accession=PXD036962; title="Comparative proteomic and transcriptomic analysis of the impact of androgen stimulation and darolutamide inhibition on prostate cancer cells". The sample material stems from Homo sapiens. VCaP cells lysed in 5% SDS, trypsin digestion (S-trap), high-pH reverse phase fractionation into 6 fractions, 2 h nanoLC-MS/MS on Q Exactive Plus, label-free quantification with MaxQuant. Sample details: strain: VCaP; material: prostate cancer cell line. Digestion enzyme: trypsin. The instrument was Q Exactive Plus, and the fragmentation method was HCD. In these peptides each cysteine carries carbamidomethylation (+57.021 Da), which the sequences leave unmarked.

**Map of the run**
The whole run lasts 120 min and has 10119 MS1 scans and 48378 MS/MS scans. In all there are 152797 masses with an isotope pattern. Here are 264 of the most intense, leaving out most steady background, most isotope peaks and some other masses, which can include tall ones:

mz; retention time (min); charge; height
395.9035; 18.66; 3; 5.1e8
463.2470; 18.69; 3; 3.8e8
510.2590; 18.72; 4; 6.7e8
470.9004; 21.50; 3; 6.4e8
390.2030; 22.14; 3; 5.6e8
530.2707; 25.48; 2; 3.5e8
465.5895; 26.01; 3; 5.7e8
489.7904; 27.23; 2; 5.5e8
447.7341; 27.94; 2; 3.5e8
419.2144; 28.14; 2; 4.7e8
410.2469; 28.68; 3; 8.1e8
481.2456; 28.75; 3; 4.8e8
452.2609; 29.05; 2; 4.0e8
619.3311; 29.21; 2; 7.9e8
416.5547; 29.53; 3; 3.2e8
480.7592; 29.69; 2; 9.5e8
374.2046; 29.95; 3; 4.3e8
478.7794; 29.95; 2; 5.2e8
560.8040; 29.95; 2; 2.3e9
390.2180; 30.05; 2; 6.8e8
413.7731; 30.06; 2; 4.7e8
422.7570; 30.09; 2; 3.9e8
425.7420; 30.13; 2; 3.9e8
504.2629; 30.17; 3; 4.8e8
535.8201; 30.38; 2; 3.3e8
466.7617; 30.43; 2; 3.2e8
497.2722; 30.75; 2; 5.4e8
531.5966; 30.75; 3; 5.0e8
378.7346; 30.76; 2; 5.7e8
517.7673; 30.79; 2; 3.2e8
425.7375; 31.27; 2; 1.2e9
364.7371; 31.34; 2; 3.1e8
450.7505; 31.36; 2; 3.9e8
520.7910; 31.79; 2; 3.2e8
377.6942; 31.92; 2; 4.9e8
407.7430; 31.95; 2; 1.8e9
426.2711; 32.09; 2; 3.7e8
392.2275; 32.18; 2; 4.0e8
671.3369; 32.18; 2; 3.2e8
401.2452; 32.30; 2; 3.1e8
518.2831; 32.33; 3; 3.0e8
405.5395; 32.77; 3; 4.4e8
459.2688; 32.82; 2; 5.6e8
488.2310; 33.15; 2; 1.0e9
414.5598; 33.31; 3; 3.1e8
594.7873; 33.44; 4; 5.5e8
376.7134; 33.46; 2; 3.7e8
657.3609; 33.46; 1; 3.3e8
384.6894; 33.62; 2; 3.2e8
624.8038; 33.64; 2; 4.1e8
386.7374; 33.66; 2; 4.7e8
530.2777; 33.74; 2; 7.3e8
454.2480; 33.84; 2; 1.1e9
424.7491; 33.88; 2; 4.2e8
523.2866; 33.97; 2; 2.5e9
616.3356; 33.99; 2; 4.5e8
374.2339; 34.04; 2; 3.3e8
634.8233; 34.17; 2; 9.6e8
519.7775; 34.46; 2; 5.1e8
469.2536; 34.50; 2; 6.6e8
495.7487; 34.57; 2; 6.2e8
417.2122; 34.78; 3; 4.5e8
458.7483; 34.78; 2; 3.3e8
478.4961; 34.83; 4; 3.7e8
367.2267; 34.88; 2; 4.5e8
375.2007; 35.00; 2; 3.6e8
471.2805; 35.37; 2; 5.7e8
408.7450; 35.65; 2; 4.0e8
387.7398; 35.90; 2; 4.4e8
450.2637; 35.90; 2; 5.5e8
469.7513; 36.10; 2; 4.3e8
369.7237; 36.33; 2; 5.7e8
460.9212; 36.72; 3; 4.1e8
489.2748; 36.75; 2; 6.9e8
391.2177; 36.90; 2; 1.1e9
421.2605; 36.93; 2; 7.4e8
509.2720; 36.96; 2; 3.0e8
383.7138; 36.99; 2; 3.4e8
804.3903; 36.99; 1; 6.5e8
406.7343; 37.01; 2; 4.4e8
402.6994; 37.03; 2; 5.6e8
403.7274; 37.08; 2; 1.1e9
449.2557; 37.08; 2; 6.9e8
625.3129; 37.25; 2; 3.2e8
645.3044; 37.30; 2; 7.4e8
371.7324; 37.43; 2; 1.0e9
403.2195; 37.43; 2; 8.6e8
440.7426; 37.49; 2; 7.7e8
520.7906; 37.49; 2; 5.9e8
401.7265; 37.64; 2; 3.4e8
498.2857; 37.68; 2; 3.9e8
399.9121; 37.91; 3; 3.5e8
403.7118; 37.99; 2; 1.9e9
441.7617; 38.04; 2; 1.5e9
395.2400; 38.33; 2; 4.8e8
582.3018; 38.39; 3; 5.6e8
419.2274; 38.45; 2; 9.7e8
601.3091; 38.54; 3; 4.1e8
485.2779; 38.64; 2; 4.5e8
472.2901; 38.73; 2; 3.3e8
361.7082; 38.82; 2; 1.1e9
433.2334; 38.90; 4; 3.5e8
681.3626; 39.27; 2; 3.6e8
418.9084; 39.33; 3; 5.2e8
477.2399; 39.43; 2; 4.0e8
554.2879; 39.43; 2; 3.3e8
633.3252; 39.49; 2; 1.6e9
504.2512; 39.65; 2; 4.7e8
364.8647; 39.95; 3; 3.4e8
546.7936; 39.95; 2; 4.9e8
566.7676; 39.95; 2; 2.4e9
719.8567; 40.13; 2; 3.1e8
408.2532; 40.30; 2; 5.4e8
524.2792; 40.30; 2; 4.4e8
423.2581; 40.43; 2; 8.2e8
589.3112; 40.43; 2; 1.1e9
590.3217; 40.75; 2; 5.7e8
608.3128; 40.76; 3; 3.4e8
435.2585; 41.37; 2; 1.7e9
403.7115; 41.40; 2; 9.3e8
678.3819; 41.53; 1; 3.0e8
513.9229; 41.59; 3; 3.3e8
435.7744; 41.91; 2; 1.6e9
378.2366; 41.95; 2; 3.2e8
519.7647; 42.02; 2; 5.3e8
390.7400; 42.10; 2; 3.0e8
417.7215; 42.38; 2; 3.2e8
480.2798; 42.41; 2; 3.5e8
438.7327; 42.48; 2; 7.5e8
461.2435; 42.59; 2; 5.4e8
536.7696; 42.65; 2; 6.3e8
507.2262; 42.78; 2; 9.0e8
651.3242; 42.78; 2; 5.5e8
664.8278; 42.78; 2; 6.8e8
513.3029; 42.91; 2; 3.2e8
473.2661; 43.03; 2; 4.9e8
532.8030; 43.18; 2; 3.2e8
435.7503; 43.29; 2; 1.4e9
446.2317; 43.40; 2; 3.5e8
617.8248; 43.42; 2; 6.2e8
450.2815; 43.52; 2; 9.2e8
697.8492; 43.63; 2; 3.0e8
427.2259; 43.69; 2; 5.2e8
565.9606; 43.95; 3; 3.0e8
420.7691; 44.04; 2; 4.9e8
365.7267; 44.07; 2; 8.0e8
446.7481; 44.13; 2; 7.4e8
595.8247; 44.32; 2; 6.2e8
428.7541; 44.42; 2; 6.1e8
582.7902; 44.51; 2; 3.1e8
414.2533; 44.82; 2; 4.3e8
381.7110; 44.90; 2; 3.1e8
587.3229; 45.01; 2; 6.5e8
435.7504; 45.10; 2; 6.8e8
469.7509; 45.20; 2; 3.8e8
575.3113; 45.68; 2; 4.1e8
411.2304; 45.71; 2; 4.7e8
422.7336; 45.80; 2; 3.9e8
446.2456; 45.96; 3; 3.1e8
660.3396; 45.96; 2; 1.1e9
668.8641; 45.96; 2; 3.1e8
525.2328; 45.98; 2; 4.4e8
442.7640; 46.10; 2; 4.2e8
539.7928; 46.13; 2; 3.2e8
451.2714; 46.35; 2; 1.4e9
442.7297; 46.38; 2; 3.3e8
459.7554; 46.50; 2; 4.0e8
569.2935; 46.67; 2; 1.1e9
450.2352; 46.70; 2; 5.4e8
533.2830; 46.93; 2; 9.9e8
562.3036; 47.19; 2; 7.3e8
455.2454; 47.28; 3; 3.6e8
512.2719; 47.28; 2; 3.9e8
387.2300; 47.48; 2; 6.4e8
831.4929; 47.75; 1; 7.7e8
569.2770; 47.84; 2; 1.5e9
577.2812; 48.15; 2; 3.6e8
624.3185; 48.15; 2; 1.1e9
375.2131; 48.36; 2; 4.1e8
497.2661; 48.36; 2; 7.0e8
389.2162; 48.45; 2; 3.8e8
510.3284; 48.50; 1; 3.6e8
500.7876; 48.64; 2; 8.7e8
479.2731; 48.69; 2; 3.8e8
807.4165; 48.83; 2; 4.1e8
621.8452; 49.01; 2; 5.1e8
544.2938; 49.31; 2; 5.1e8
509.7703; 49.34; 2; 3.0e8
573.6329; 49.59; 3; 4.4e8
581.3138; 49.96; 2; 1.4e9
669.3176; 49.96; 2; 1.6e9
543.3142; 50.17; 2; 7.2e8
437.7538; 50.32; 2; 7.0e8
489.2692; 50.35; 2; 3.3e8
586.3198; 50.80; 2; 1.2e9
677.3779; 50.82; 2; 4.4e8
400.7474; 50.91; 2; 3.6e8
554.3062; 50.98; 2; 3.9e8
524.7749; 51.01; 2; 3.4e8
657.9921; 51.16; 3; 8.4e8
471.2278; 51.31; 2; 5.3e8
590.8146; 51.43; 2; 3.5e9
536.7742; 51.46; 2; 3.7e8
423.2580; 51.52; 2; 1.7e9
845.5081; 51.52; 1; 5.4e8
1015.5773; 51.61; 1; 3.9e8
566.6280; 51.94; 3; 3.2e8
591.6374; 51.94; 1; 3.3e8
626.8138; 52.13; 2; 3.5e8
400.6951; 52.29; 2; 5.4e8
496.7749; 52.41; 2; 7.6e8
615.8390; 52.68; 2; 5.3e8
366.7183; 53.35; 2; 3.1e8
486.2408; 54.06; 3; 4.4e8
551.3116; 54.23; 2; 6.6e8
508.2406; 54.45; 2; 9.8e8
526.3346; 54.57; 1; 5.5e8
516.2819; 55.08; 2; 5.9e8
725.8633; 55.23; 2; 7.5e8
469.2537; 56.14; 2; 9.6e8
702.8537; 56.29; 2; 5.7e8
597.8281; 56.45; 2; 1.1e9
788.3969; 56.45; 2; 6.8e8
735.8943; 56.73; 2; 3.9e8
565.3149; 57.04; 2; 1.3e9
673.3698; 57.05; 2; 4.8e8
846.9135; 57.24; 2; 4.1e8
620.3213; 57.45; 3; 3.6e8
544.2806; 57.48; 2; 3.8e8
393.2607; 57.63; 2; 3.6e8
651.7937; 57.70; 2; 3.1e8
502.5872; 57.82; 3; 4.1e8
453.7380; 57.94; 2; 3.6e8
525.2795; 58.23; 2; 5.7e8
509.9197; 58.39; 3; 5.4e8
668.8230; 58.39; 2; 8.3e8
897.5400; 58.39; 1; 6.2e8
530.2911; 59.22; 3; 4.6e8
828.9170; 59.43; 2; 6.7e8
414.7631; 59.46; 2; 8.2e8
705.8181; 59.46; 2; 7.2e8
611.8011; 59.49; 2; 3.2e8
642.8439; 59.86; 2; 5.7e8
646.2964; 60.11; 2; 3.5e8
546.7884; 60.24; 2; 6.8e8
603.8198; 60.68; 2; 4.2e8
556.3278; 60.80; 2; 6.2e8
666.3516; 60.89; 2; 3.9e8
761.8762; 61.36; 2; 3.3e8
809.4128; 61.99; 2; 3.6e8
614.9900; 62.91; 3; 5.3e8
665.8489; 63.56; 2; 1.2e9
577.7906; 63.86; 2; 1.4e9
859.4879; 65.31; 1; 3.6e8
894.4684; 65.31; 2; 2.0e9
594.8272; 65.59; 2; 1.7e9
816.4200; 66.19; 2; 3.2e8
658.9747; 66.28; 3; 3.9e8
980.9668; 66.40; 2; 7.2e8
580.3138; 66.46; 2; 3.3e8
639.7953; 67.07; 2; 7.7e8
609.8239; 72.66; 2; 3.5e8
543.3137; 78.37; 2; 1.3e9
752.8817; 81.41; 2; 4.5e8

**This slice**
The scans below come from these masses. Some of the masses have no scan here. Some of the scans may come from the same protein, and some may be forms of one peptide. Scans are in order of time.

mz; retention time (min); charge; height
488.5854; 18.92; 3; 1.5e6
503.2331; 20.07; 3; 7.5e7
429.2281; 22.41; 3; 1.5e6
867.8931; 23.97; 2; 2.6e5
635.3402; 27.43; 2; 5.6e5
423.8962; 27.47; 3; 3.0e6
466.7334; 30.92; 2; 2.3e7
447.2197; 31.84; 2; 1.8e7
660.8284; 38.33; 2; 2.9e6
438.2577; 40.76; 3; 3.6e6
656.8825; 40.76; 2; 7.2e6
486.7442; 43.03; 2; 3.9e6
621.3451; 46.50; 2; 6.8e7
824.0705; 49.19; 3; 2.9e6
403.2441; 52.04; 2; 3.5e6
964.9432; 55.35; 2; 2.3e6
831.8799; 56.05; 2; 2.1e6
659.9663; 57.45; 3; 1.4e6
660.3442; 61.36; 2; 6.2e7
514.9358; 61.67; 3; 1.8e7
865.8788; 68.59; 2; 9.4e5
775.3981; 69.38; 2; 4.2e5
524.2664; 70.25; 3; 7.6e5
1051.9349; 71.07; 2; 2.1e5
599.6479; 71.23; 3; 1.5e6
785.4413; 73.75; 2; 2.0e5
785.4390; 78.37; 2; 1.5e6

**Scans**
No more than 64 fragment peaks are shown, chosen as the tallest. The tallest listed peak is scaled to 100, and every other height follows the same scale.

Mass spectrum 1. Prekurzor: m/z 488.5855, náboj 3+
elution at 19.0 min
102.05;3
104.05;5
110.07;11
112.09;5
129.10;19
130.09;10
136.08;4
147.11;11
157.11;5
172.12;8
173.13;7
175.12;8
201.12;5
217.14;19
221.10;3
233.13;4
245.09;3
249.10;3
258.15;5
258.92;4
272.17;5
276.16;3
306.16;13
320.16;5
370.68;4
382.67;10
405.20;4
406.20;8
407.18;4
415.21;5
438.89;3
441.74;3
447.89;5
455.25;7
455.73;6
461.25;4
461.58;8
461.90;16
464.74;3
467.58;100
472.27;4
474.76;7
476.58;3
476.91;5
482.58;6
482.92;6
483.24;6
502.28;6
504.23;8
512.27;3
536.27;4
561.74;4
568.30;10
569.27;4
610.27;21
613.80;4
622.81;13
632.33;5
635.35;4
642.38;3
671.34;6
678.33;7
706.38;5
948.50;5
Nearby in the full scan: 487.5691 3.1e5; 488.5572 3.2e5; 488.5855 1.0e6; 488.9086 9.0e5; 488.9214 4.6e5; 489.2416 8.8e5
Proposed sequence: EHRPHTAVLM(+15.99)EK
How sure: fairly confident, 90%
Peak identities: [(102.05, "a1+"), (104.05, "imm. M"), (110.07, "imm. H"), (112.09, "imm. R-NH3"), (129.10, "y1-H2O+"), (130.09, "y1-NH3+"), (147.11, "y1+"), (249.10, "b2-H2O+"), (258.15, "y2-H2O+"), (276.16, "y2+"), (320.16, "b5-H2O++"), (370.68, "b6-H2O++"), (405.20, "b3-H2O+"), (406.20, "b7-H2O++"), (415.21, "b7++"), (455.73, "b8-H2O++"), (464.74, "b8++"), (472.27, "y4-CH4SO+"), (482.58, "prec-H2O+++"), (482.92, "prec-NH3+++"), (512.27, "b9-H2O++"), (536.27, "y4+"), (635.35, "y5+"), (706.38, "y6+")]

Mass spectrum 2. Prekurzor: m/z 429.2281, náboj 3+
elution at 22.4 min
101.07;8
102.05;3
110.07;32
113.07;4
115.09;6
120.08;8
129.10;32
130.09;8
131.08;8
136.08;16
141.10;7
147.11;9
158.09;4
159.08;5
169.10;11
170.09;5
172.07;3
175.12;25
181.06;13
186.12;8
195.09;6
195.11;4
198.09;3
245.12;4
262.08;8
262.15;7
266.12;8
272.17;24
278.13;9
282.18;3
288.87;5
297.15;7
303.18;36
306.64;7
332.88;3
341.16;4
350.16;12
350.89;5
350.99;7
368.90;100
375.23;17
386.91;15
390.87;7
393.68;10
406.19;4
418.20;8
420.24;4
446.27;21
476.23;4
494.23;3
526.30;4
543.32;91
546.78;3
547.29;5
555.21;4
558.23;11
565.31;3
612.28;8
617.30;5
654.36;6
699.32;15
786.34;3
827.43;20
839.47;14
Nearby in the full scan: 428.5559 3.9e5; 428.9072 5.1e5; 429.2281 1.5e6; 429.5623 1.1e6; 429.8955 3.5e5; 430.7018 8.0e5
Proposed sequence: NM(+15.99)GKPAQPALSR
How sure: confident, 99%
Peak identities: [(101.07, "imm. Q"), (158.09, "y1-NH3+"), (175.12, "y1+"), (198.09, "b2-CH4SO+"), (245.12, "y2-NH3+"), (262.08, "b2+"), (262.15, "y2+"), (272.17, "y5++"), (282.18, "int. PAL"), (297.15, "int. PAQ"), (375.23, "y3+"), (420.24, "y8++"), (446.27, "y4+"), (526.30, "y5-NH3+"), (543.32, "y5+"), (654.36, "y6-NH3+"), (839.47, "y8+")]

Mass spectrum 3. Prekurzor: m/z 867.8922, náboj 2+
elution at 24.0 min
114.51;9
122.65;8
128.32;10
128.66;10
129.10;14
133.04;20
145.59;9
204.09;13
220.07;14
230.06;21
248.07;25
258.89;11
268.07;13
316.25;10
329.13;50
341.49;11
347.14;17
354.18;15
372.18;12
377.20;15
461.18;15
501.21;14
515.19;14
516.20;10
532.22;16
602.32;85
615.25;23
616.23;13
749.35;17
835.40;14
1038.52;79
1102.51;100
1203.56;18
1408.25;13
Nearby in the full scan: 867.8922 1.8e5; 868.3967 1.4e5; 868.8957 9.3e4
Proposed sequence: CSVNATPQQM(+15.99)PQTEK
How sure: confident, 99%
Peak identities: [(129.10, "y1-H2O+"), (133.04, "a1+"), (220.07, "a2+"), (230.06, "b2-H2O+"), (248.07, "b2+"), (329.13, "b3-H2O+"), (347.14, "b3+"), (354.18, "int. PQQ"), (372.18, "int. SVNA"), (377.20, "y3+"), (461.18, "b4+"), (515.19, "b5-NH3+"), (532.22, "b5+"), (602.32, "y5+"), (615.25, "b6-H2O+"), (616.23, "b6-NH3+"), (749.35, "y6+"), (1038.52, "y9-CH4SO+"), (1102.51, "y9+"), (1203.56, "y10+")]

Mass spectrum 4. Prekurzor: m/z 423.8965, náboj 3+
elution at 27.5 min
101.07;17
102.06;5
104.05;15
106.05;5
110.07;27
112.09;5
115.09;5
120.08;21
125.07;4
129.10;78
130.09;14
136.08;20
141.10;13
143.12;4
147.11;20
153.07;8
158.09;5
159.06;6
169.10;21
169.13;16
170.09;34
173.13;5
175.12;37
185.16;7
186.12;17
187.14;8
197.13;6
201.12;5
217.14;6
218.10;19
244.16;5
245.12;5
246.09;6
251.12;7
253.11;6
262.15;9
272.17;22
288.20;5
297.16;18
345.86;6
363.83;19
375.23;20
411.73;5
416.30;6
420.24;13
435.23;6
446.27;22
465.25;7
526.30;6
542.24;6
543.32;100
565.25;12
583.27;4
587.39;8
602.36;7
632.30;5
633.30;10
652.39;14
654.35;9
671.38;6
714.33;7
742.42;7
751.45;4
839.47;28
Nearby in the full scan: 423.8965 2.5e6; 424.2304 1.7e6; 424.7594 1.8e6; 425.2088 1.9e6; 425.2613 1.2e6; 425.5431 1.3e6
Compared with scan 2, this peptide measures about 15.99 Da lighter. The peaks in common include scan 2's y1+, y2+, y3+, y4+, y5+, y5++, y8+ and y8++. Moved by the same mass: scan 2's b2+ to 246.09.
Proposed sequence: NMGKPAQPALSR
How sure: confident, 99%
Peak identities: [(101.07, "imm. Q"), (104.05, "imm. M"), (112.09, "imm. R-NH3"), (158.09, "y1-NH3+"), (175.12, "y1+"), (218.10, "a2+"), (245.12, "y2-NH3+"), (246.09, "b2+"), (262.15, "y2+"), (272.17, "y5++"), (297.16, "int. PAQ"), (375.23, "y3+"), (411.73, "y8-NH3++"), (420.24, "y8++"), (446.27, "y4+"), (465.25, "int. PAQPA"), (526.30, "y5-NH3+"), (543.32, "y5+"), (654.35, "y6-NH3+"), (671.38, "y6+"), (742.42, "y7+"), (839.47, "y8+")]

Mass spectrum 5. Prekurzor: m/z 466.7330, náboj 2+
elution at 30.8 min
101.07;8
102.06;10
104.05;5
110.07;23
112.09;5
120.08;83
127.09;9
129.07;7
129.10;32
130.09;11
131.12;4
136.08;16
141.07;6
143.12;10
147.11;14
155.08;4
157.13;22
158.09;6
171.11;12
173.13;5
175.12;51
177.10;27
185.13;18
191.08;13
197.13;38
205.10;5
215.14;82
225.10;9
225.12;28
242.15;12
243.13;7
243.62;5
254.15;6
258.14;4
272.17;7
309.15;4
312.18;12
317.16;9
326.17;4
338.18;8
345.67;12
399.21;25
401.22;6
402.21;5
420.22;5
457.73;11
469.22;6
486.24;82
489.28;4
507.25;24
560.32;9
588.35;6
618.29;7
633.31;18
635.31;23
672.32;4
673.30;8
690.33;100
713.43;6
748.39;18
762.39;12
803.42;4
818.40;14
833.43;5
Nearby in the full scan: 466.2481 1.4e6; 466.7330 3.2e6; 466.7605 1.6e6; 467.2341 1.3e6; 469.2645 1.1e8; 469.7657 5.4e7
Proposed sequence: ELGFSSHR
How sure: confident, 99%
Peak identities: [(102.06, "a1+"), (110.07, "imm. H"), (112.09, "imm. R-NH3"), (120.08, "imm. F"), (158.09, "y1-NH3+"), (175.12, "y1+"), (177.10, "int. GF-CO"), (205.10, "int. GF"), (215.14, "a2+"), (225.10, "int. SH"), (225.12, "b2-H2O+"), (243.13, "b2+"), (243.62, "y4++"), (312.18, "y2+"), (317.16, "y5++"), (345.67, "y6++"), (399.21, "y3+"), (402.21, "y7++"), (457.73, "prec-H2O++"), (469.22, "y4-NH3+"), (486.24, "y4+"), (633.31, "y5+"), (672.32, "y6-H2O+"), (673.30, "y6-NH3+"), (690.33, "y6+"), (803.42, "y7+")]
Probable second peptide in the scan: VAAMSVAQR/2 at m/z 466.75, with b2+ 171.11, b3+ 242.15, y5+ 560.32, y7+ 762.39, y8+ 833.43

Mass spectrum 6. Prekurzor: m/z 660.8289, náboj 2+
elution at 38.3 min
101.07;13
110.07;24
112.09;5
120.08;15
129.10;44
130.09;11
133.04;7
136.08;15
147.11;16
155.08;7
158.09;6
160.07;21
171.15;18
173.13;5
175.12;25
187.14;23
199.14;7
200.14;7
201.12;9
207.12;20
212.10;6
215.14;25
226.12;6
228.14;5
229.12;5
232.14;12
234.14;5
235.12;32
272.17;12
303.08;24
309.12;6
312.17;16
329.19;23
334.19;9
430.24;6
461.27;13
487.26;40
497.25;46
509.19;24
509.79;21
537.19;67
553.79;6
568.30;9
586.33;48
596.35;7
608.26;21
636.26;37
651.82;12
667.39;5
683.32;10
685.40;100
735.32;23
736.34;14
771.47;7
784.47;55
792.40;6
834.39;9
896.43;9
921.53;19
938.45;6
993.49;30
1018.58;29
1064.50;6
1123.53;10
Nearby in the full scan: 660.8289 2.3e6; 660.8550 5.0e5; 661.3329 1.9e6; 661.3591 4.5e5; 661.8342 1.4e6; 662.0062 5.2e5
Proposed sequence: (+27.99)-NCPHVVVGTPGR
How sure: fairly confident, 90%
Peak identities: [(110.07, "imm. H"), (112.09, "imm. R-NH3"), (133.04, "imm. C(cam)"), (155.08, "int. PG"), (158.09, "y1-NH3+"), (171.15, "int. VV-CO"), (175.12, "y1+"), (199.14, "int. VV"), (207.12, "int. PH-CO"), (232.14, "y2+"), (235.12, "int. PH"), (303.08, "b2+"), (312.17, "y3-NH3+"), (329.19, "y3+"), (334.19, "int. PHV"), (430.24, "y4+"), (461.27, "y9++"), (487.26, "y5+"), (509.19, "a4+"), (509.79, "y10++"), (537.19, "b4+"), (586.33, "y6+"), (608.26, "a5+"), (636.26, "b5+"), (651.82, "prec-H2O++"), (667.39, "y7-H2O+"), (685.40, "y7+"), (735.32, "b6+"), (784.47, "y8+"), (834.39, "b7+"), (921.53, "y9+"), (1018.58, "y10+")]

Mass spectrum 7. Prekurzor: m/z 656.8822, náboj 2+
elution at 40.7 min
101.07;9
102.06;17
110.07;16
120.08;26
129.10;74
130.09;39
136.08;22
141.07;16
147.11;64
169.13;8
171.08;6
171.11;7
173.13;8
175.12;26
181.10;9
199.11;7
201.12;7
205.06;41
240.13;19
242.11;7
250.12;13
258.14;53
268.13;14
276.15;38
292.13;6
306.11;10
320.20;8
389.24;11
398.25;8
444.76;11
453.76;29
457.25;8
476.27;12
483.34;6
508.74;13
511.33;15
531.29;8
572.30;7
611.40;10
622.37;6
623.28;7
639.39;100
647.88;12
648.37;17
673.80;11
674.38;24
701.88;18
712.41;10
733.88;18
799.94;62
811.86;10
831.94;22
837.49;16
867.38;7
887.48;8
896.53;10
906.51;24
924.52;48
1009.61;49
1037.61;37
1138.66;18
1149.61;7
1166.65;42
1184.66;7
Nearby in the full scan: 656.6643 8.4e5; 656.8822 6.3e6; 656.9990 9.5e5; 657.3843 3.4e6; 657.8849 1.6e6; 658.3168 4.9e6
Proposed sequence: TIFLKYASIEK
How sure: fairly confident, 85%
Peak identities: [(102.06, "imm. E"), (120.08, "imm. F"), (129.10, "y1-H2O+"), (130.09, "y1-NH3+"), (136.08, "imm. Y"), (147.11, "y1+"), (258.14, "y2-H2O+"), (276.15, "y2+"), (389.24, "y3+"), (453.76, "b8-H2O++"), (476.27, "y4+"), (647.88, "prec-H2O++"), (648.37, "prec-NH3++"), (837.49, "b7+"), (896.53, "a8+"), (906.51, "b8-H2O+"), (924.52, "b8+"), (1009.61, "a9+"), (1037.61, "b9+"), (1138.66, "a10+"), (1149.61, "b10-NH3+"), (1166.65, "b10+")]

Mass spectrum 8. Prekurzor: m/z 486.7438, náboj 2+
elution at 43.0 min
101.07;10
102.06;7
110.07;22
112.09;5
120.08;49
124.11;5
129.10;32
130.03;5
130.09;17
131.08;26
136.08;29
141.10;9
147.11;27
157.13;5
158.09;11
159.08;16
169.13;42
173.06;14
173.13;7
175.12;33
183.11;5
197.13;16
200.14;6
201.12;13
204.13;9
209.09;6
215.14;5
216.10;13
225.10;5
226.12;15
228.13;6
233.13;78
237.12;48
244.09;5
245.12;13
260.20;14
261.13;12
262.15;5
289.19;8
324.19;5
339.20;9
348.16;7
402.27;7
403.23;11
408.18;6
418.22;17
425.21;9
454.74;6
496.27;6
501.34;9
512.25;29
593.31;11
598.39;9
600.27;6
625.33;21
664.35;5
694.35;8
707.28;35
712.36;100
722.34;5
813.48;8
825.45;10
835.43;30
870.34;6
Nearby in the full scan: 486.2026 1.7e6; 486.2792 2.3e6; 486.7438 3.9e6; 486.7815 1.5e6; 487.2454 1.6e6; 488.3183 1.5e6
Proposed sequence: M(+15.99)ISLSYSR
How sure: confident, 99%
Peak identities: [(112.09, "imm. R-NH3"), (136.08, "imm. Y"), (158.09, "y1-NH3+"), (175.12, "y1+"), (197.13, "b2-CH4SO+"), (233.13, "a2+"), (245.12, "y2-NH3+"), (261.13, "b2+"), (262.15, "y2+"), (348.16, "b3+"), (408.18, "y3-NH3+"), (425.21, "y3+"), (454.74, "prec-CH4SO++"), (512.25, "y4+"), (625.33, "y5+"), (694.35, "y6-H2O+"), (712.36, "y6+"), (825.45, "y7+")]

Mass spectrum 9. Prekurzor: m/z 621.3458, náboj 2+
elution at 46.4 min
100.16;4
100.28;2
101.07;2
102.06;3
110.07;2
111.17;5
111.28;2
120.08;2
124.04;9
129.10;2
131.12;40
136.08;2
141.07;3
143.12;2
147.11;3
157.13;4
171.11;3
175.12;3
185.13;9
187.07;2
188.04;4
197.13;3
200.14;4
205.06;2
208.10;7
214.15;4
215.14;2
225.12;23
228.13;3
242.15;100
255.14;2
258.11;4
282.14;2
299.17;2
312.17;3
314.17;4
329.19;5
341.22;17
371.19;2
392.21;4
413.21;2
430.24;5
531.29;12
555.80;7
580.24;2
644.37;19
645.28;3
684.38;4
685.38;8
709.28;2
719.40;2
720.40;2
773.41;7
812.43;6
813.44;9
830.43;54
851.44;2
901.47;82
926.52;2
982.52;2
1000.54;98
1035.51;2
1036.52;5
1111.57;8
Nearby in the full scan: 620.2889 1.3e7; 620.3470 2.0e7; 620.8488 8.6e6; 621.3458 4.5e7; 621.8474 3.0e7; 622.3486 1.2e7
Proposed sequence: LQVAGEITTGPR
How sure: confident, 99%
Peak identities: [(101.07, "imm. Q"), (102.06, "imm. E"), (143.12, "int. VA-CO"), (171.11, "int. VA"), (175.12, "y1+"), (187.07, "int. GE"), (197.13, "int. IT-H2O"), (200.14, "int. QV-CO"), (214.15, "a2+"), (215.14, "int. IT"), (225.12, "b2-NH3+"), (228.13, "int. QV"), (242.15, "b2+"), (255.14, "y2-NH3+"), (258.11, "int. AGE"), (299.17, "int. QVA"), (312.17, "y3-NH3+"), (329.19, "y3+"), (341.22, "b3+"), (371.19, "int. AGEI"), (413.21, "y4-NH3+"), (430.24, "y4+"), (531.29, "y5+"), (555.80, "y11-H2O++"), (644.37, "y6+"), (773.41, "y7+"), (830.43, "y8+"), (901.47, "y9+"), (982.52, "y10-H2O+"), (1000.54, "y10+"), (1111.57, "y11-NH3+")]

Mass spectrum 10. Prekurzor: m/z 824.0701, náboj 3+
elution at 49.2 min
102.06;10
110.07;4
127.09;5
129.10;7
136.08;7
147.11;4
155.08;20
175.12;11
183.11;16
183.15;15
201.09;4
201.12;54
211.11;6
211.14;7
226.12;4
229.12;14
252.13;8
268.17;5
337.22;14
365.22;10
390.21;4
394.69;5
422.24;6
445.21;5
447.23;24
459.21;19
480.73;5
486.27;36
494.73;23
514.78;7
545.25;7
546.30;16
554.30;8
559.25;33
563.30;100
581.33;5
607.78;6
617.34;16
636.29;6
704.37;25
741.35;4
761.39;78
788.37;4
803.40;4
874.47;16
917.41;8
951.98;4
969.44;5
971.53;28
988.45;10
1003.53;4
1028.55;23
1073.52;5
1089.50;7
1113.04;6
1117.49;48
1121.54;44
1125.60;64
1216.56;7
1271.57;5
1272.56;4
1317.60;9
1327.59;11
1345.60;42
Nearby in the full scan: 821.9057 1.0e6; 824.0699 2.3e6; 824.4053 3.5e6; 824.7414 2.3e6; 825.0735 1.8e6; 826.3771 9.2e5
Proposed sequence: EVPGADRYQEAEPGPLGSAVGSQR
How sure: confident, 99%
Peak identities: [(102.06, "a1+"), (127.09, "int. PG-CO"), (136.08, "imm. Y"), (155.08, "int. PG"), (175.12, "y1+"), (183.15, "int. PL-CO"), (201.09, "int. EA"), (201.12, "a2+"), (211.11, "b2-H2O+"), (211.14, "int. PL"), (226.12, "int. PGA"), (229.12, "b2+"), (252.13, "int. PGP"), (268.17, "int. GPL"), (365.22, "int. PGPL"), (390.21, "y3+"), (422.24, "int. PGPLG"), (447.23, "y4+"), (486.27, "y10++"), (514.78, "y11++"), (546.30, "y5+"), (554.30, "y12-H2O++"), (563.30, "y12++"), (617.34, "y6+"), (704.37, "y7+"), (761.39, "y8+"), (874.47, "y9+"), (971.53, "y10+"), (1028.55, "y11+"), (1113.04, "y22-NH3++"), (1121.54, "y22++"), (1125.60, "y12+"), (1216.56, "b11+"), (1317.60, "a12+"), (1327.59, "b12-H2O+"), (1345.60, "b12+")]

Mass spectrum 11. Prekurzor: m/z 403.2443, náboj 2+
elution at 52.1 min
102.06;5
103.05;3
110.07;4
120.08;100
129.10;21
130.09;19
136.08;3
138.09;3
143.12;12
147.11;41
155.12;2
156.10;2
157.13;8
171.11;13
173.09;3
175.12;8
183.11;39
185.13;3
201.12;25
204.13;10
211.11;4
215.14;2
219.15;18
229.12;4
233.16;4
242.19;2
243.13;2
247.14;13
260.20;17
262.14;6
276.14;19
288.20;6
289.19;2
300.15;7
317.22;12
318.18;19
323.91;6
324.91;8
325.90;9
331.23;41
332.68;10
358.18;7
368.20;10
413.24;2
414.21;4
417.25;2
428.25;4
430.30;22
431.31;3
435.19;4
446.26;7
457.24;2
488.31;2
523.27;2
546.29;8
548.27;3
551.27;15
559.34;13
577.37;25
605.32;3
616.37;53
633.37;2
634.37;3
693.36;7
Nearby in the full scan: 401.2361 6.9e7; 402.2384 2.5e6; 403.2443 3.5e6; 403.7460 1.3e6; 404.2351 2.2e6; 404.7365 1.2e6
Proposed sequence: EVFVAIK
How sure: fairly confident, 95%
Peak identities: [(102.06, "a1+"), (120.08, "imm. F"), (129.10, "y1-H2O+"), (130.09, "y1-NH3+"), (143.12, "int. VA-CO"), (147.11, "y1+"), (157.13, "int. AI-CO"), (171.11, "int. VA"), (185.13, "int. AI"), (201.12, "a2+"), (211.11, "b2-H2O+"), (219.15, "int. VF-CO"), (229.12, "b2+"), (242.19, "y2-H2O+"), (247.14, "int. VF"), (260.20, "y2+"), (289.19, "y5++"), (318.18, "int. FVA"), (331.23, "y3+"), (358.18, "b3-H2O+"), (417.25, "int. VFVA"), (430.30, "y4+"), (457.24, "b4-H2O+"), (546.29, "b5+"), (577.37, "y5+")]

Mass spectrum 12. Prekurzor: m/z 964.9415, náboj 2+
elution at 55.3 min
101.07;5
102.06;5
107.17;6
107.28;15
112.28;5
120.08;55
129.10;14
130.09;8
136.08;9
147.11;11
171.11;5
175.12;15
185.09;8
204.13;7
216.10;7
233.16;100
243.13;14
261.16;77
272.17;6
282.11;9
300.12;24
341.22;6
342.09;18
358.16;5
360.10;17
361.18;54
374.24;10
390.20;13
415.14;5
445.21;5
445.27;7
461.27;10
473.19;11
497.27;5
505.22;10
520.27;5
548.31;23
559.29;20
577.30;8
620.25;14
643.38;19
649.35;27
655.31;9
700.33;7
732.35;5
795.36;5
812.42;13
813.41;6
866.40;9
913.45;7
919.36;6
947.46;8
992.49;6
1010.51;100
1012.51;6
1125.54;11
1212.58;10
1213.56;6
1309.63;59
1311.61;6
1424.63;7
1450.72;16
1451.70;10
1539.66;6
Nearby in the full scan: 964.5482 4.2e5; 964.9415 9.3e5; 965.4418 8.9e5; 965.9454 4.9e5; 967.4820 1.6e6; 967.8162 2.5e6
Proposed sequence: FLEDDPSDPTYTSSLGGK
How sure: confident, 99%
Peak identities: [(102.06, "imm. E"), (120.08, "imm. F"), (129.10, "y1-H2O+"), (130.09, "y1-NH3+"), (136.08, "imm. Y"), (147.11, "y1+"), (171.11, "int. LG"), (185.09, "int. PS"), (204.13, "y2+"), (233.16, "a2+"), (243.13, "int. LE"), (261.16, "b2+"), (282.11, "int. DPS-H2O"), (300.12, "int. DPS"), (342.09, "int. EDD-H2O"), (358.16, "int. LED"), (360.10, "int. EDD"), (374.24, "y4+"), (390.20, "b3+"), (415.14, "int. DDPS"), (461.27, "y5+"), (473.19, "int. LEDD"), (505.22, "b4+"), (548.31, "y6+"), (620.25, "b5+"), (649.35, "y7+"), (655.31, "y13++"), (812.42, "y8+"), (913.45, "y9+"), (919.36, "b8+"), (992.49, "y10-H2O+"), (1010.51, "y10+"), (1125.54, "y11+"), (1212.58, "y12+"), (1309.63, "y13+"), (1424.63, "y14+"), (1539.66, "y15+")]

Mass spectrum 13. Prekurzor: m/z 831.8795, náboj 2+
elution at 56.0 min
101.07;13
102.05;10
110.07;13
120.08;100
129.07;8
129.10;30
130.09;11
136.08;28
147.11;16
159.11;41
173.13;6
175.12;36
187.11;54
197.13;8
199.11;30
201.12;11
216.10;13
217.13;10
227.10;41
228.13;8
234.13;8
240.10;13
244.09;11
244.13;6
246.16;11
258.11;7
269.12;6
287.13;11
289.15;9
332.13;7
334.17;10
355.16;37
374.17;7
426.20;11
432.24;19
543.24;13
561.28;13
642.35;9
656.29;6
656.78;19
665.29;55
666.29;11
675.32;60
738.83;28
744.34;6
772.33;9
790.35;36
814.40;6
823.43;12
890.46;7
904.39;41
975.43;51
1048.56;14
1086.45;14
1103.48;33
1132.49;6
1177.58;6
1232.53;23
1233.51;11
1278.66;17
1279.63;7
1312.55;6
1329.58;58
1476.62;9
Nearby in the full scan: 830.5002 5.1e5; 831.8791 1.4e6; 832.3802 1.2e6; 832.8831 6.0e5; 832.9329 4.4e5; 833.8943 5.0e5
Proposed sequence: SVFPEQANN(+0.98)NEWAR
How sure: fairly confident, 90%
Also possible: SVFPEQANNN(+0.98)EWAR - doubtful, 5%
Localization is not certain.
Peak identities under the best match: [(101.07, "imm. Q"), (102.05, "imm. E"), (120.08, "imm. F"), (159.11, "a2+"), (175.12, "y1+"), (187.11, "b2+"), (199.11, "int. PE-CO"), (216.10, "int. NE-CO"), (227.10, "int. PE"), (240.10, "int. EQ-H2O"), (244.09, "int. NE"), (246.16, "y2+"), (258.11, "int. EQ"), (334.17, "b3+"), (355.16, "int. PEQ"), (374.17, "int. FPE"), (426.20, "int. PEQA"), (432.24, "y3+"), (543.24, "y9-H2O++"), (561.28, "y4+"), (656.29, "y11-H2O++"), (656.78, "y11-NH3++"), (665.29, "y11++"), (675.32, "y5+"), (738.83, "y12++"), (772.33, "y6-H2O+"), (790.35, "y6+"), (904.39, "y7+"), (975.43, "y8+"), (1086.45, "y9-NH3+"), (1103.48, "y9+"), (1232.53, "y10+"), (1312.55, "y11-NH3+"), (1329.58, "y11+")]

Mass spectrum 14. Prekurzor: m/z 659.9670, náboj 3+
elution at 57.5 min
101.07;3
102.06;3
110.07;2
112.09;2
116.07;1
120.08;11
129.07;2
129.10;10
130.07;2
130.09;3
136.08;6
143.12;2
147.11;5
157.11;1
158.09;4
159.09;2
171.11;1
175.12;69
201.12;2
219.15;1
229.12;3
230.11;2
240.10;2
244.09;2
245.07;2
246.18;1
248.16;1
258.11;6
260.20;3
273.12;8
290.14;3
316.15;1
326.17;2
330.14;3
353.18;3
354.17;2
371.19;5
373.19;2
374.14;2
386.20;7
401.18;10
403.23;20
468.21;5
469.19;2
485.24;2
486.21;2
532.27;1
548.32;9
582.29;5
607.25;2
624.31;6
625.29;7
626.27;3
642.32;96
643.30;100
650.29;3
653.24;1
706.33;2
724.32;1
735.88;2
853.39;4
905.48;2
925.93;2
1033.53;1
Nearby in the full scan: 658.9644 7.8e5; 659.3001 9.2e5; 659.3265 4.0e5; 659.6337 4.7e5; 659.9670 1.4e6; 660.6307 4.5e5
Proposed sequence: KFMQDPM(+15.99)EVFVDDETK as its M+3 isotope
How sure: leaning, 80%
Peak identities: [(101.07, "imm. Q"), (102.06, "imm. E"), (116.07, "y2-NH3++"), (120.08, "imm. F"), (129.10, "y1-H2O+"), (130.09, "y1-NH3+"), (147.11, "y1+"), (248.16, "y2+"), (607.25, "y5+"), (650.29, "b5+"), (706.33, "y6+"), (853.39, "y7+")]

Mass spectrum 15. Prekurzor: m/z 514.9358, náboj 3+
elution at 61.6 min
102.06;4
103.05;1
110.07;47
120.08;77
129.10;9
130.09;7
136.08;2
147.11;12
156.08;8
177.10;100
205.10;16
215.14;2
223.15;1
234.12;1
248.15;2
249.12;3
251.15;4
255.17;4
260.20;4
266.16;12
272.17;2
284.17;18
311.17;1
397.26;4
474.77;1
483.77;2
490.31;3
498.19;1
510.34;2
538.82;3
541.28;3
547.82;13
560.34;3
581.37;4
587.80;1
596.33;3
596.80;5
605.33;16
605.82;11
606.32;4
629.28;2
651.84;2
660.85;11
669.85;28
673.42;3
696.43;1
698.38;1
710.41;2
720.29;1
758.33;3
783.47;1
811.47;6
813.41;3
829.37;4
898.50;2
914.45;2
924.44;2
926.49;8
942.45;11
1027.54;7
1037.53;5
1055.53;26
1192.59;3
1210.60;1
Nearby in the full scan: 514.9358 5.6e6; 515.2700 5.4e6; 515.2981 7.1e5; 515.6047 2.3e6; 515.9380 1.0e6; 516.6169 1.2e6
Proposed sequence: GFEDDRIEALLHK
How sure: confident, 99%
Peak identities: [(102.06, "imm. E"), (110.07, "imm. H"), (120.08, "imm. F"), (129.10, "y1-H2O+"), (130.09, "y1-NH3+"), (147.11, "y1+"), (177.10, "a2+"), (205.10, "b2+"), (223.15, "int. LH-CO"), (251.15, "int. LH"), (266.16, "y2-H2O+"), (284.17, "y2+"), (397.26, "y3+"), (490.31, "y8++"), (510.34, "y4+"), (538.82, "y9-H2O++"), (547.82, "y9++"), (581.37, "y5+"), (596.33, "y10-H2O++"), (605.33, "y10++"), (660.85, "y11-H2O++"), (669.85, "y11++"), (710.41, "y6+"), (720.29, "b6+")]

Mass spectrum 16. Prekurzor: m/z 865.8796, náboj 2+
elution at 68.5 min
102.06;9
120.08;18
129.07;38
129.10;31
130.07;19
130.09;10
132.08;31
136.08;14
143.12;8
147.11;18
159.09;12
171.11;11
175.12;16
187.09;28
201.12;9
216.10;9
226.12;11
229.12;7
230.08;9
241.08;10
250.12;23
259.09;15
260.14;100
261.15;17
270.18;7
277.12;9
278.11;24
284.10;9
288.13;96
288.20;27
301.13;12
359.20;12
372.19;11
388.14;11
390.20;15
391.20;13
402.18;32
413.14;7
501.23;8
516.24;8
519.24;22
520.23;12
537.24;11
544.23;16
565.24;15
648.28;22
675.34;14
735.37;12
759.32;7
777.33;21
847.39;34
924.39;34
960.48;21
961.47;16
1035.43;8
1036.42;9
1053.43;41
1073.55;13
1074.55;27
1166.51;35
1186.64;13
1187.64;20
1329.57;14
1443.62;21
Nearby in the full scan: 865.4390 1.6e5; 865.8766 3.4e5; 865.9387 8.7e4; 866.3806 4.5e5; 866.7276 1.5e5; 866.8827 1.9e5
Proposed sequence: TWNYLEFEEEENK
How sure: confident, 99%
Peak identities: [(102.06, "imm. E"), (120.08, "imm. F"), (129.10, "y1-H2O+"), (130.09, "y1-NH3+"), (136.08, "imm. Y"), (147.11, "y1+"), (159.09, "imm. W"), (241.08, "int. EE-H2O"), (250.12, "int. NY-CO"), (259.09, "int. EE"), (260.14, "a2+"), (261.15, "y2+"), (277.12, "int. EF"), (278.11, "int. NY"), (288.13, "b2+"), (301.13, "int. WN"), (372.19, "y3-H2O+"), (390.20, "y3+"), (391.20, "int. NYL"), (402.18, "b3+"), (501.23, "y4-H2O+"), (519.24, "y4+"), (565.24, "b4+"), (648.28, "y5+"), (759.32, "y6-H2O+"), (777.33, "y6+"), (924.39, "y7+"), (1035.43, "y8-H2O+"), (1036.42, "y8-NH3+"), (1053.43, "y8+"), (1166.51, "y9+"), (1329.57, "y10+"), (1443.62, "y11+")]
Probable second peptide in the scan: DNSNIILLGDSQGDLR/2 at m/z 865.44, with y1+ 175.12, b2+ 230.08, y2+ 288.20, b5+ 544.23, y6+ 675.34, y8+ 847.39, y11+ 1186.64

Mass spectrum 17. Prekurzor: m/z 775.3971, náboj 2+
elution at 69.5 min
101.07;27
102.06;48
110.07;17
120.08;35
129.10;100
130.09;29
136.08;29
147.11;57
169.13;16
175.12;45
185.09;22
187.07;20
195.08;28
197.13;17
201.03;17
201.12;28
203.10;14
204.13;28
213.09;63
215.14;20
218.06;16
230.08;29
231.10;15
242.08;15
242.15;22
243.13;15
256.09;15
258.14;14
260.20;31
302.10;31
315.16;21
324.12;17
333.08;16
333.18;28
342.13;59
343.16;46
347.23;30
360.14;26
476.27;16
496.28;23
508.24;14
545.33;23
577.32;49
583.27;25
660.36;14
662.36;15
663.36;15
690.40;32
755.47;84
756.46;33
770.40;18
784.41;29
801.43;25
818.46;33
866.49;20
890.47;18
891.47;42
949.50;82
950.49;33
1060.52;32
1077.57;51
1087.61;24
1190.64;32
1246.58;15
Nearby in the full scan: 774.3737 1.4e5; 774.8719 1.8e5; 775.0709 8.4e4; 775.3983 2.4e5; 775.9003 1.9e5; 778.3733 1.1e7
Proposed sequence: ETELQMQLTESLK
How sure: fairly confident, 90%
Peak identities: [(101.07, "imm. Q"), (102.06, "a1+"), (129.10, "y1-H2O+"), (130.09, "y1-NH3+"), (147.11, "y1+"), (203.10, "a2+"), (213.09, "b2-H2O+"), (231.10, "b2+"), (260.20, "y2+"), (342.13, "b3-H2O+"), (347.23, "y3+"), (360.14, "b3+"), (476.27, "y4+"), (577.32, "y5+"), (583.27, "b5-H2O+"), (690.40, "y6+"), (801.43, "y7-NH3+"), (818.46, "y7+"), (949.50, "y8+"), (1060.52, "y9-NH3+"), (1077.57, "y9+"), (1190.64, "y10+")]

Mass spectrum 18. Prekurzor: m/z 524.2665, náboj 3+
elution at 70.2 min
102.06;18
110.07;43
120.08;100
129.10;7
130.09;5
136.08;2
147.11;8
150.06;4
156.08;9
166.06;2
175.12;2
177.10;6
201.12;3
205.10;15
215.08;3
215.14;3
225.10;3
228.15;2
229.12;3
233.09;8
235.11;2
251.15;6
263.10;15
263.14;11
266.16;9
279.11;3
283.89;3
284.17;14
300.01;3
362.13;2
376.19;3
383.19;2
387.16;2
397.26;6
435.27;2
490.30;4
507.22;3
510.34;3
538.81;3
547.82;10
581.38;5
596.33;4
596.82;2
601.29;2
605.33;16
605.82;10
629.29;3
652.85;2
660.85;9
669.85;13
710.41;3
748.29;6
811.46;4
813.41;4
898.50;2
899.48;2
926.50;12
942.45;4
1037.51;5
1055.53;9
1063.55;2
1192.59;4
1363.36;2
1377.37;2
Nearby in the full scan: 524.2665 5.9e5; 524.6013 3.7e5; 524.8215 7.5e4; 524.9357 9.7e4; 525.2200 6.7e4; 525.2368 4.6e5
Compared with scan 15, this peptide measures about 27.99 Da heavier. Shared peaks include that scan's y2+, y3+, y4+, y5+, y8++, y9++, y10++ and y11++. Moved by the same mass: that scan's b2+ to 233.09, b6+ to 748.29.
Proposed sequence: (+27.99)-GFEDDRIEALLHK
How sure: fairly confident, 85%
Peak identities: [(102.06, "imm. E"), (110.07, "imm. H"), (120.08, "imm. F"), (129.10, "y1-H2O+"), (130.09, "y1-NH3+"), (147.11, "y1+"), (205.10, "a2+"), (215.08, "b2-H2O+"), (233.09, "b2+"), (251.15, "int. LH"), (266.16, "y2-H2O+"), (284.17, "y2+"), (362.13, "b3+"), (387.16, "int. DDR"), (397.26, "y3+"), (435.27, "int. ALLH"), (490.30, "y8++"), (510.34, "y4+"), (538.81, "y9-H2O++"), (547.82, "y9++"), (581.38, "y5+"), (596.33, "y10-H2O++"), (596.82, "y10-NH3++"), (605.33, "y10++"), (660.85, "y11-H2O++"), (669.85, "y11++"), (748.29, "b6+")]

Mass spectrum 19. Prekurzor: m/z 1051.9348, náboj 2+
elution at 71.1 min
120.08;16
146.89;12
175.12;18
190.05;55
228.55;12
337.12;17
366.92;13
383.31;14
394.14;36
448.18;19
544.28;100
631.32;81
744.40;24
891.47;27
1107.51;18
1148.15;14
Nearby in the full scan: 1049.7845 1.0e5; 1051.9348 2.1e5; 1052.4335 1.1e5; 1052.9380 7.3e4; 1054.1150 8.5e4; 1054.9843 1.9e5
Proposed sequence: (+42.01)-M(+15.99)FGAGDEDDTDFLSPSGGAR
How sure: fairly confident, 90%
Peak identities: [(120.08, "imm. F"), (175.12, "y1+"), (190.05, "b1+"), (337.12, "b2+"), (394.14, "b3+"), (544.28, "y6+"), (631.32, "y7+"), (744.40, "y8+"), (891.47, "y9+")]

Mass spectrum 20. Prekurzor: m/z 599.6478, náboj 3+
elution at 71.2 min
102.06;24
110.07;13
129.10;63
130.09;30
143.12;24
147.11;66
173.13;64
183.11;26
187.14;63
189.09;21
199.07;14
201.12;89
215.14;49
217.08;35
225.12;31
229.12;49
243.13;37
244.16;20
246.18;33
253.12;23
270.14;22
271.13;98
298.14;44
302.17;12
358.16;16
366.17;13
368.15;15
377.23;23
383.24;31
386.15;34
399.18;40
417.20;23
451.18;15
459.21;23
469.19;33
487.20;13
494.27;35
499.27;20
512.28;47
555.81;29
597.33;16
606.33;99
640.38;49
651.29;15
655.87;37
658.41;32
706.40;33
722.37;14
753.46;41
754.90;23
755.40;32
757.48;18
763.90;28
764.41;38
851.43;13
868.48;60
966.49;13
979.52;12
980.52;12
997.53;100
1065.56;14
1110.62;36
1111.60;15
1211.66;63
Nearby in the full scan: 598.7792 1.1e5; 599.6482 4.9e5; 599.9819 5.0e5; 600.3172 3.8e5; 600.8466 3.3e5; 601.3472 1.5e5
Proposed sequence: (+27.99)-ELDTVTLEDIKEHVK
How sure: tentative, 60%
Peak identities: [(102.06, "imm. E"), (110.07, "imm. H"), (129.10, "y1-H2O+"), (130.09, "y1-NH3+"), (147.11, "y1+"), (173.13, "int. TV-CO"), (183.11, "int. TV-H2O"), (187.14, "int. TL-CO"), (189.09, "int. DT-CO"), (199.07, "int. DT-H2O"), (201.12, "int. TV"), (215.14, "int. TL"), (217.08, "int. DT"), (229.12, "int. LD"), (243.13, "a2+"), (246.18, "y2+"), (253.12, "b2-H2O+"), (271.13, "b2+"), (302.17, "int. TVT"), (358.16, "a3+"), (366.17, "int. EHV"), (368.15, "b3-H2O+"), (377.23, "y6++"), (383.24, "y3+"), (386.15, "b3+"), (417.20, "int. DTVT"), (459.21, "a4+"), (469.19, "b4-H2O+"), (487.20, "b4+"), (494.27, "y4-H2O+"), (499.27, "y8++"), (512.28, "y4+"), (555.81, "y9++"), (597.33, "y10-H2O++"), (606.33, "y10++"), (640.38, "y5+"), (655.87, "y11++"), (706.40, "y12++"), (753.46, "y6+"), (754.90, "y13-H2O++"), (755.40, "y13-H2O++ 13C"), (763.90, "y13++"), (764.41, "y13++ 13C"), (868.48, "y7+"), (979.52, "y8-H2O+"), (980.52, "y8-NH3+"), (997.53, "y8+"), (1110.62, "y9+"), (1211.66, "y10+")]

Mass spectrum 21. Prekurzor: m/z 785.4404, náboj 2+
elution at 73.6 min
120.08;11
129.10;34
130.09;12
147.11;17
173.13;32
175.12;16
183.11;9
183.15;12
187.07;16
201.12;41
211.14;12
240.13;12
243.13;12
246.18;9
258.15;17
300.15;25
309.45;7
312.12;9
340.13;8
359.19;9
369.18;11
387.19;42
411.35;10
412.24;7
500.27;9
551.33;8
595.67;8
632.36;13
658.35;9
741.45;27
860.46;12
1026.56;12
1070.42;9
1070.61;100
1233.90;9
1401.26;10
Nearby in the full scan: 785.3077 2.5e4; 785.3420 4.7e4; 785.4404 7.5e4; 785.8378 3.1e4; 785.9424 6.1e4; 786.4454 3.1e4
Proposed sequence: SLGEIPIVESEIK(+27.99)K
How sure: leaning, 75%
Also possible: SLGEIPIVES(+27.99)EIKK - doubtful, 15%
Localization is not certain.
Peak identities under the best match: [(129.10, "y1-H2O+"), (130.09, "y1-NH3+"), (147.11, "y1+"), (173.13, "a2+"), (183.11, "b2-H2O+"), (183.15, "int. IP-CO"), (187.07, "int. GE"), (201.12, "b2+"), (211.14, "int. IP"), (240.13, "b3-H2O+"), (243.13, "int. EI"), (258.15, "b3+"), (300.15, "int. LGE"), (359.19, "a4+"), (369.18, "b4-H2O+"), (387.19, "b4+"), (500.27, "b5+"), (632.36, "y5+"), (860.46, "y7+"), (1070.61, "y9+")]

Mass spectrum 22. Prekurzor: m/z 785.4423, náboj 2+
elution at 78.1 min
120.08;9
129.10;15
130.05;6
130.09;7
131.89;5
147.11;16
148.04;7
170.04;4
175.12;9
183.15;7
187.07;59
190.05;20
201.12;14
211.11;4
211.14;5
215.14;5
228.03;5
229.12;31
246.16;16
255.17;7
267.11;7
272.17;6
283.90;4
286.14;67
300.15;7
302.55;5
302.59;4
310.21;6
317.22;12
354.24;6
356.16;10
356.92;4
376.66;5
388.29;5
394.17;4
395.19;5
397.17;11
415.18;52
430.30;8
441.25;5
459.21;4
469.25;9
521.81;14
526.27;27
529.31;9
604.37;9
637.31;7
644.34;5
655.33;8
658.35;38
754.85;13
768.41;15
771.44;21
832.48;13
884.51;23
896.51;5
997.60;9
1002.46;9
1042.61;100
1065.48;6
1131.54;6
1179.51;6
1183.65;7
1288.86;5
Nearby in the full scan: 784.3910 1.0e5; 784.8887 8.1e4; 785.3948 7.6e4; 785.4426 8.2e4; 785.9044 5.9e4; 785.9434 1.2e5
Proposed sequence: (+27.99)-SLGEIPIVESEIKK
How sure: fairly confident, 85%
Peak identities: [(129.10, "y1-H2O+"), (130.09, "y1-NH3+"), (147.11, "y1+"), (183.15, "int. IP-CO"), (187.07, "int. GE"), (201.12, "a2+"), (211.11, "b2-H2O+"), (211.14, "int. IP"), (229.12, "b2+"), (286.14, "b3+"), (300.15, "int. LGE"), (310.21, "int. PIV"), (388.29, "y3+"), (397.17, "b4-H2O+"), (415.18, "b4+"), (521.81, "y9++"), (604.37, "y5+"), (655.33, "int. PIVESE"), (832.48, "y7+"), (1042.61, "y9+")]

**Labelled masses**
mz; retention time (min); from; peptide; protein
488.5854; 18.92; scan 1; EHRPHTAVLM(+15.99)EK; TRIM26
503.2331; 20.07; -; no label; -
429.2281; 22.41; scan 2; NM(+15.99)GKPAQPALSR; NAT10
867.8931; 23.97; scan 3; CSVNATPQQM(+15.99)PQTEK; PITRM1
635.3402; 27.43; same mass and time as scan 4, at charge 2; NMGKPAQPALSR; NAT10
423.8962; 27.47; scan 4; NMGKPAQPALSR; NAT10
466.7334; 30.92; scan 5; ELGFSSHR; NAT10
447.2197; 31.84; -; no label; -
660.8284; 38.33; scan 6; (+27.99)-NCPHVVVGTPGR; DDX39A
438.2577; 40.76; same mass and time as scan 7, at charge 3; TIFLKYASIEK; SLC25A13
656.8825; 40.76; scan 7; TIFLKYASIEK; SLC25A13
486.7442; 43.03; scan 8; M(+15.99)ISLSYSR; PSMD3
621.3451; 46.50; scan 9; LQVAGEITTGPR; SLC25A13 (or a close relative)
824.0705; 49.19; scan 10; EVPGADRYQEAEPGPLGSAVGSQR; ARVCF
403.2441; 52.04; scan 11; EVFVAIK; EPHB3
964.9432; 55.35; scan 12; FLEDDPSDPTYTSSLGGK; EPHB3
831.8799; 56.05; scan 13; SVFPEQANN(+0.98)NEWAR (site uncertain); PSMD3
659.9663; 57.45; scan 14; KFMQDPM(+15.99)EVFVDDETK as its M+3 isotope (uncertain); DDX39A, if the peptide is right
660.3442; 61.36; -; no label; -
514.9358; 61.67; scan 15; GFEDDRIEALLHK; PITRM1
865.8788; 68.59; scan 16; TWNYLEFEEEENK; GLMN
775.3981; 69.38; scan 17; ETELQMQLTESLK; FKBP15
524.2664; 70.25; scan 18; (+27.99)-GFEDDRIEALLHK; PITRM1
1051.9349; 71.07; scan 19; (+42.01)-M(+15.99)FGAGDEDDTDFLSPSGGAR; FKBP15
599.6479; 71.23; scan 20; (+27.99)-ELDTVTLEDIKEHVK (uncertain); PSMD3, if the peptide is right
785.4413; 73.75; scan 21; SLGEIPIVESEIK(+27.99)K (site uncertain); COPB1
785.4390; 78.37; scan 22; (+27.99)-SLGEIPIVESEIKK; COPB1

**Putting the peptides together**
- Scans 2, 4 and 5: 2 peptides of RNA cytidine acetyltransferase (NAT10, Q9H0A0). These scans cover residues 62-69 and 799-810 of its 1025 residues.
- Scans 3, 15 and 18: 2 peptides of Presequence protease, mitochondrial (PITRM1, Q5JRX3). These scans cover residues 419-431 and 780-794 of its 1037 residues.
- Scans 7 and 9: 2 peptides of Electrogenic aspartate/glutamate antiporter SLC25A13, mitochondrial (SLC25A13, Q9UJS0). These scans cover residues 19-29 and 456-467 of its 675 residues. 1 of the peptides could also come from a close relative.
- Scans 8 and 13: 2 peptides of 26S proteasome non-ATPase regulatory subunit 3 (PSMD3, O43242). These scans cover residues 274-287 and 409-416 of its 534 residues. Scan 20 may belong here too.
- Scans 11 and 12: 2 peptides of Ephrin type-B receptor 3 (EPHB3, P54753). These scans cover residues 659-665 and 782-799 of its 998 residues.
- Scans 17 and 19: 2 peptides of FK506-binding protein 15 (FKBP15, Q5T1M5). These scans cover residues 1-20 and 666-678 of its 1219 residues.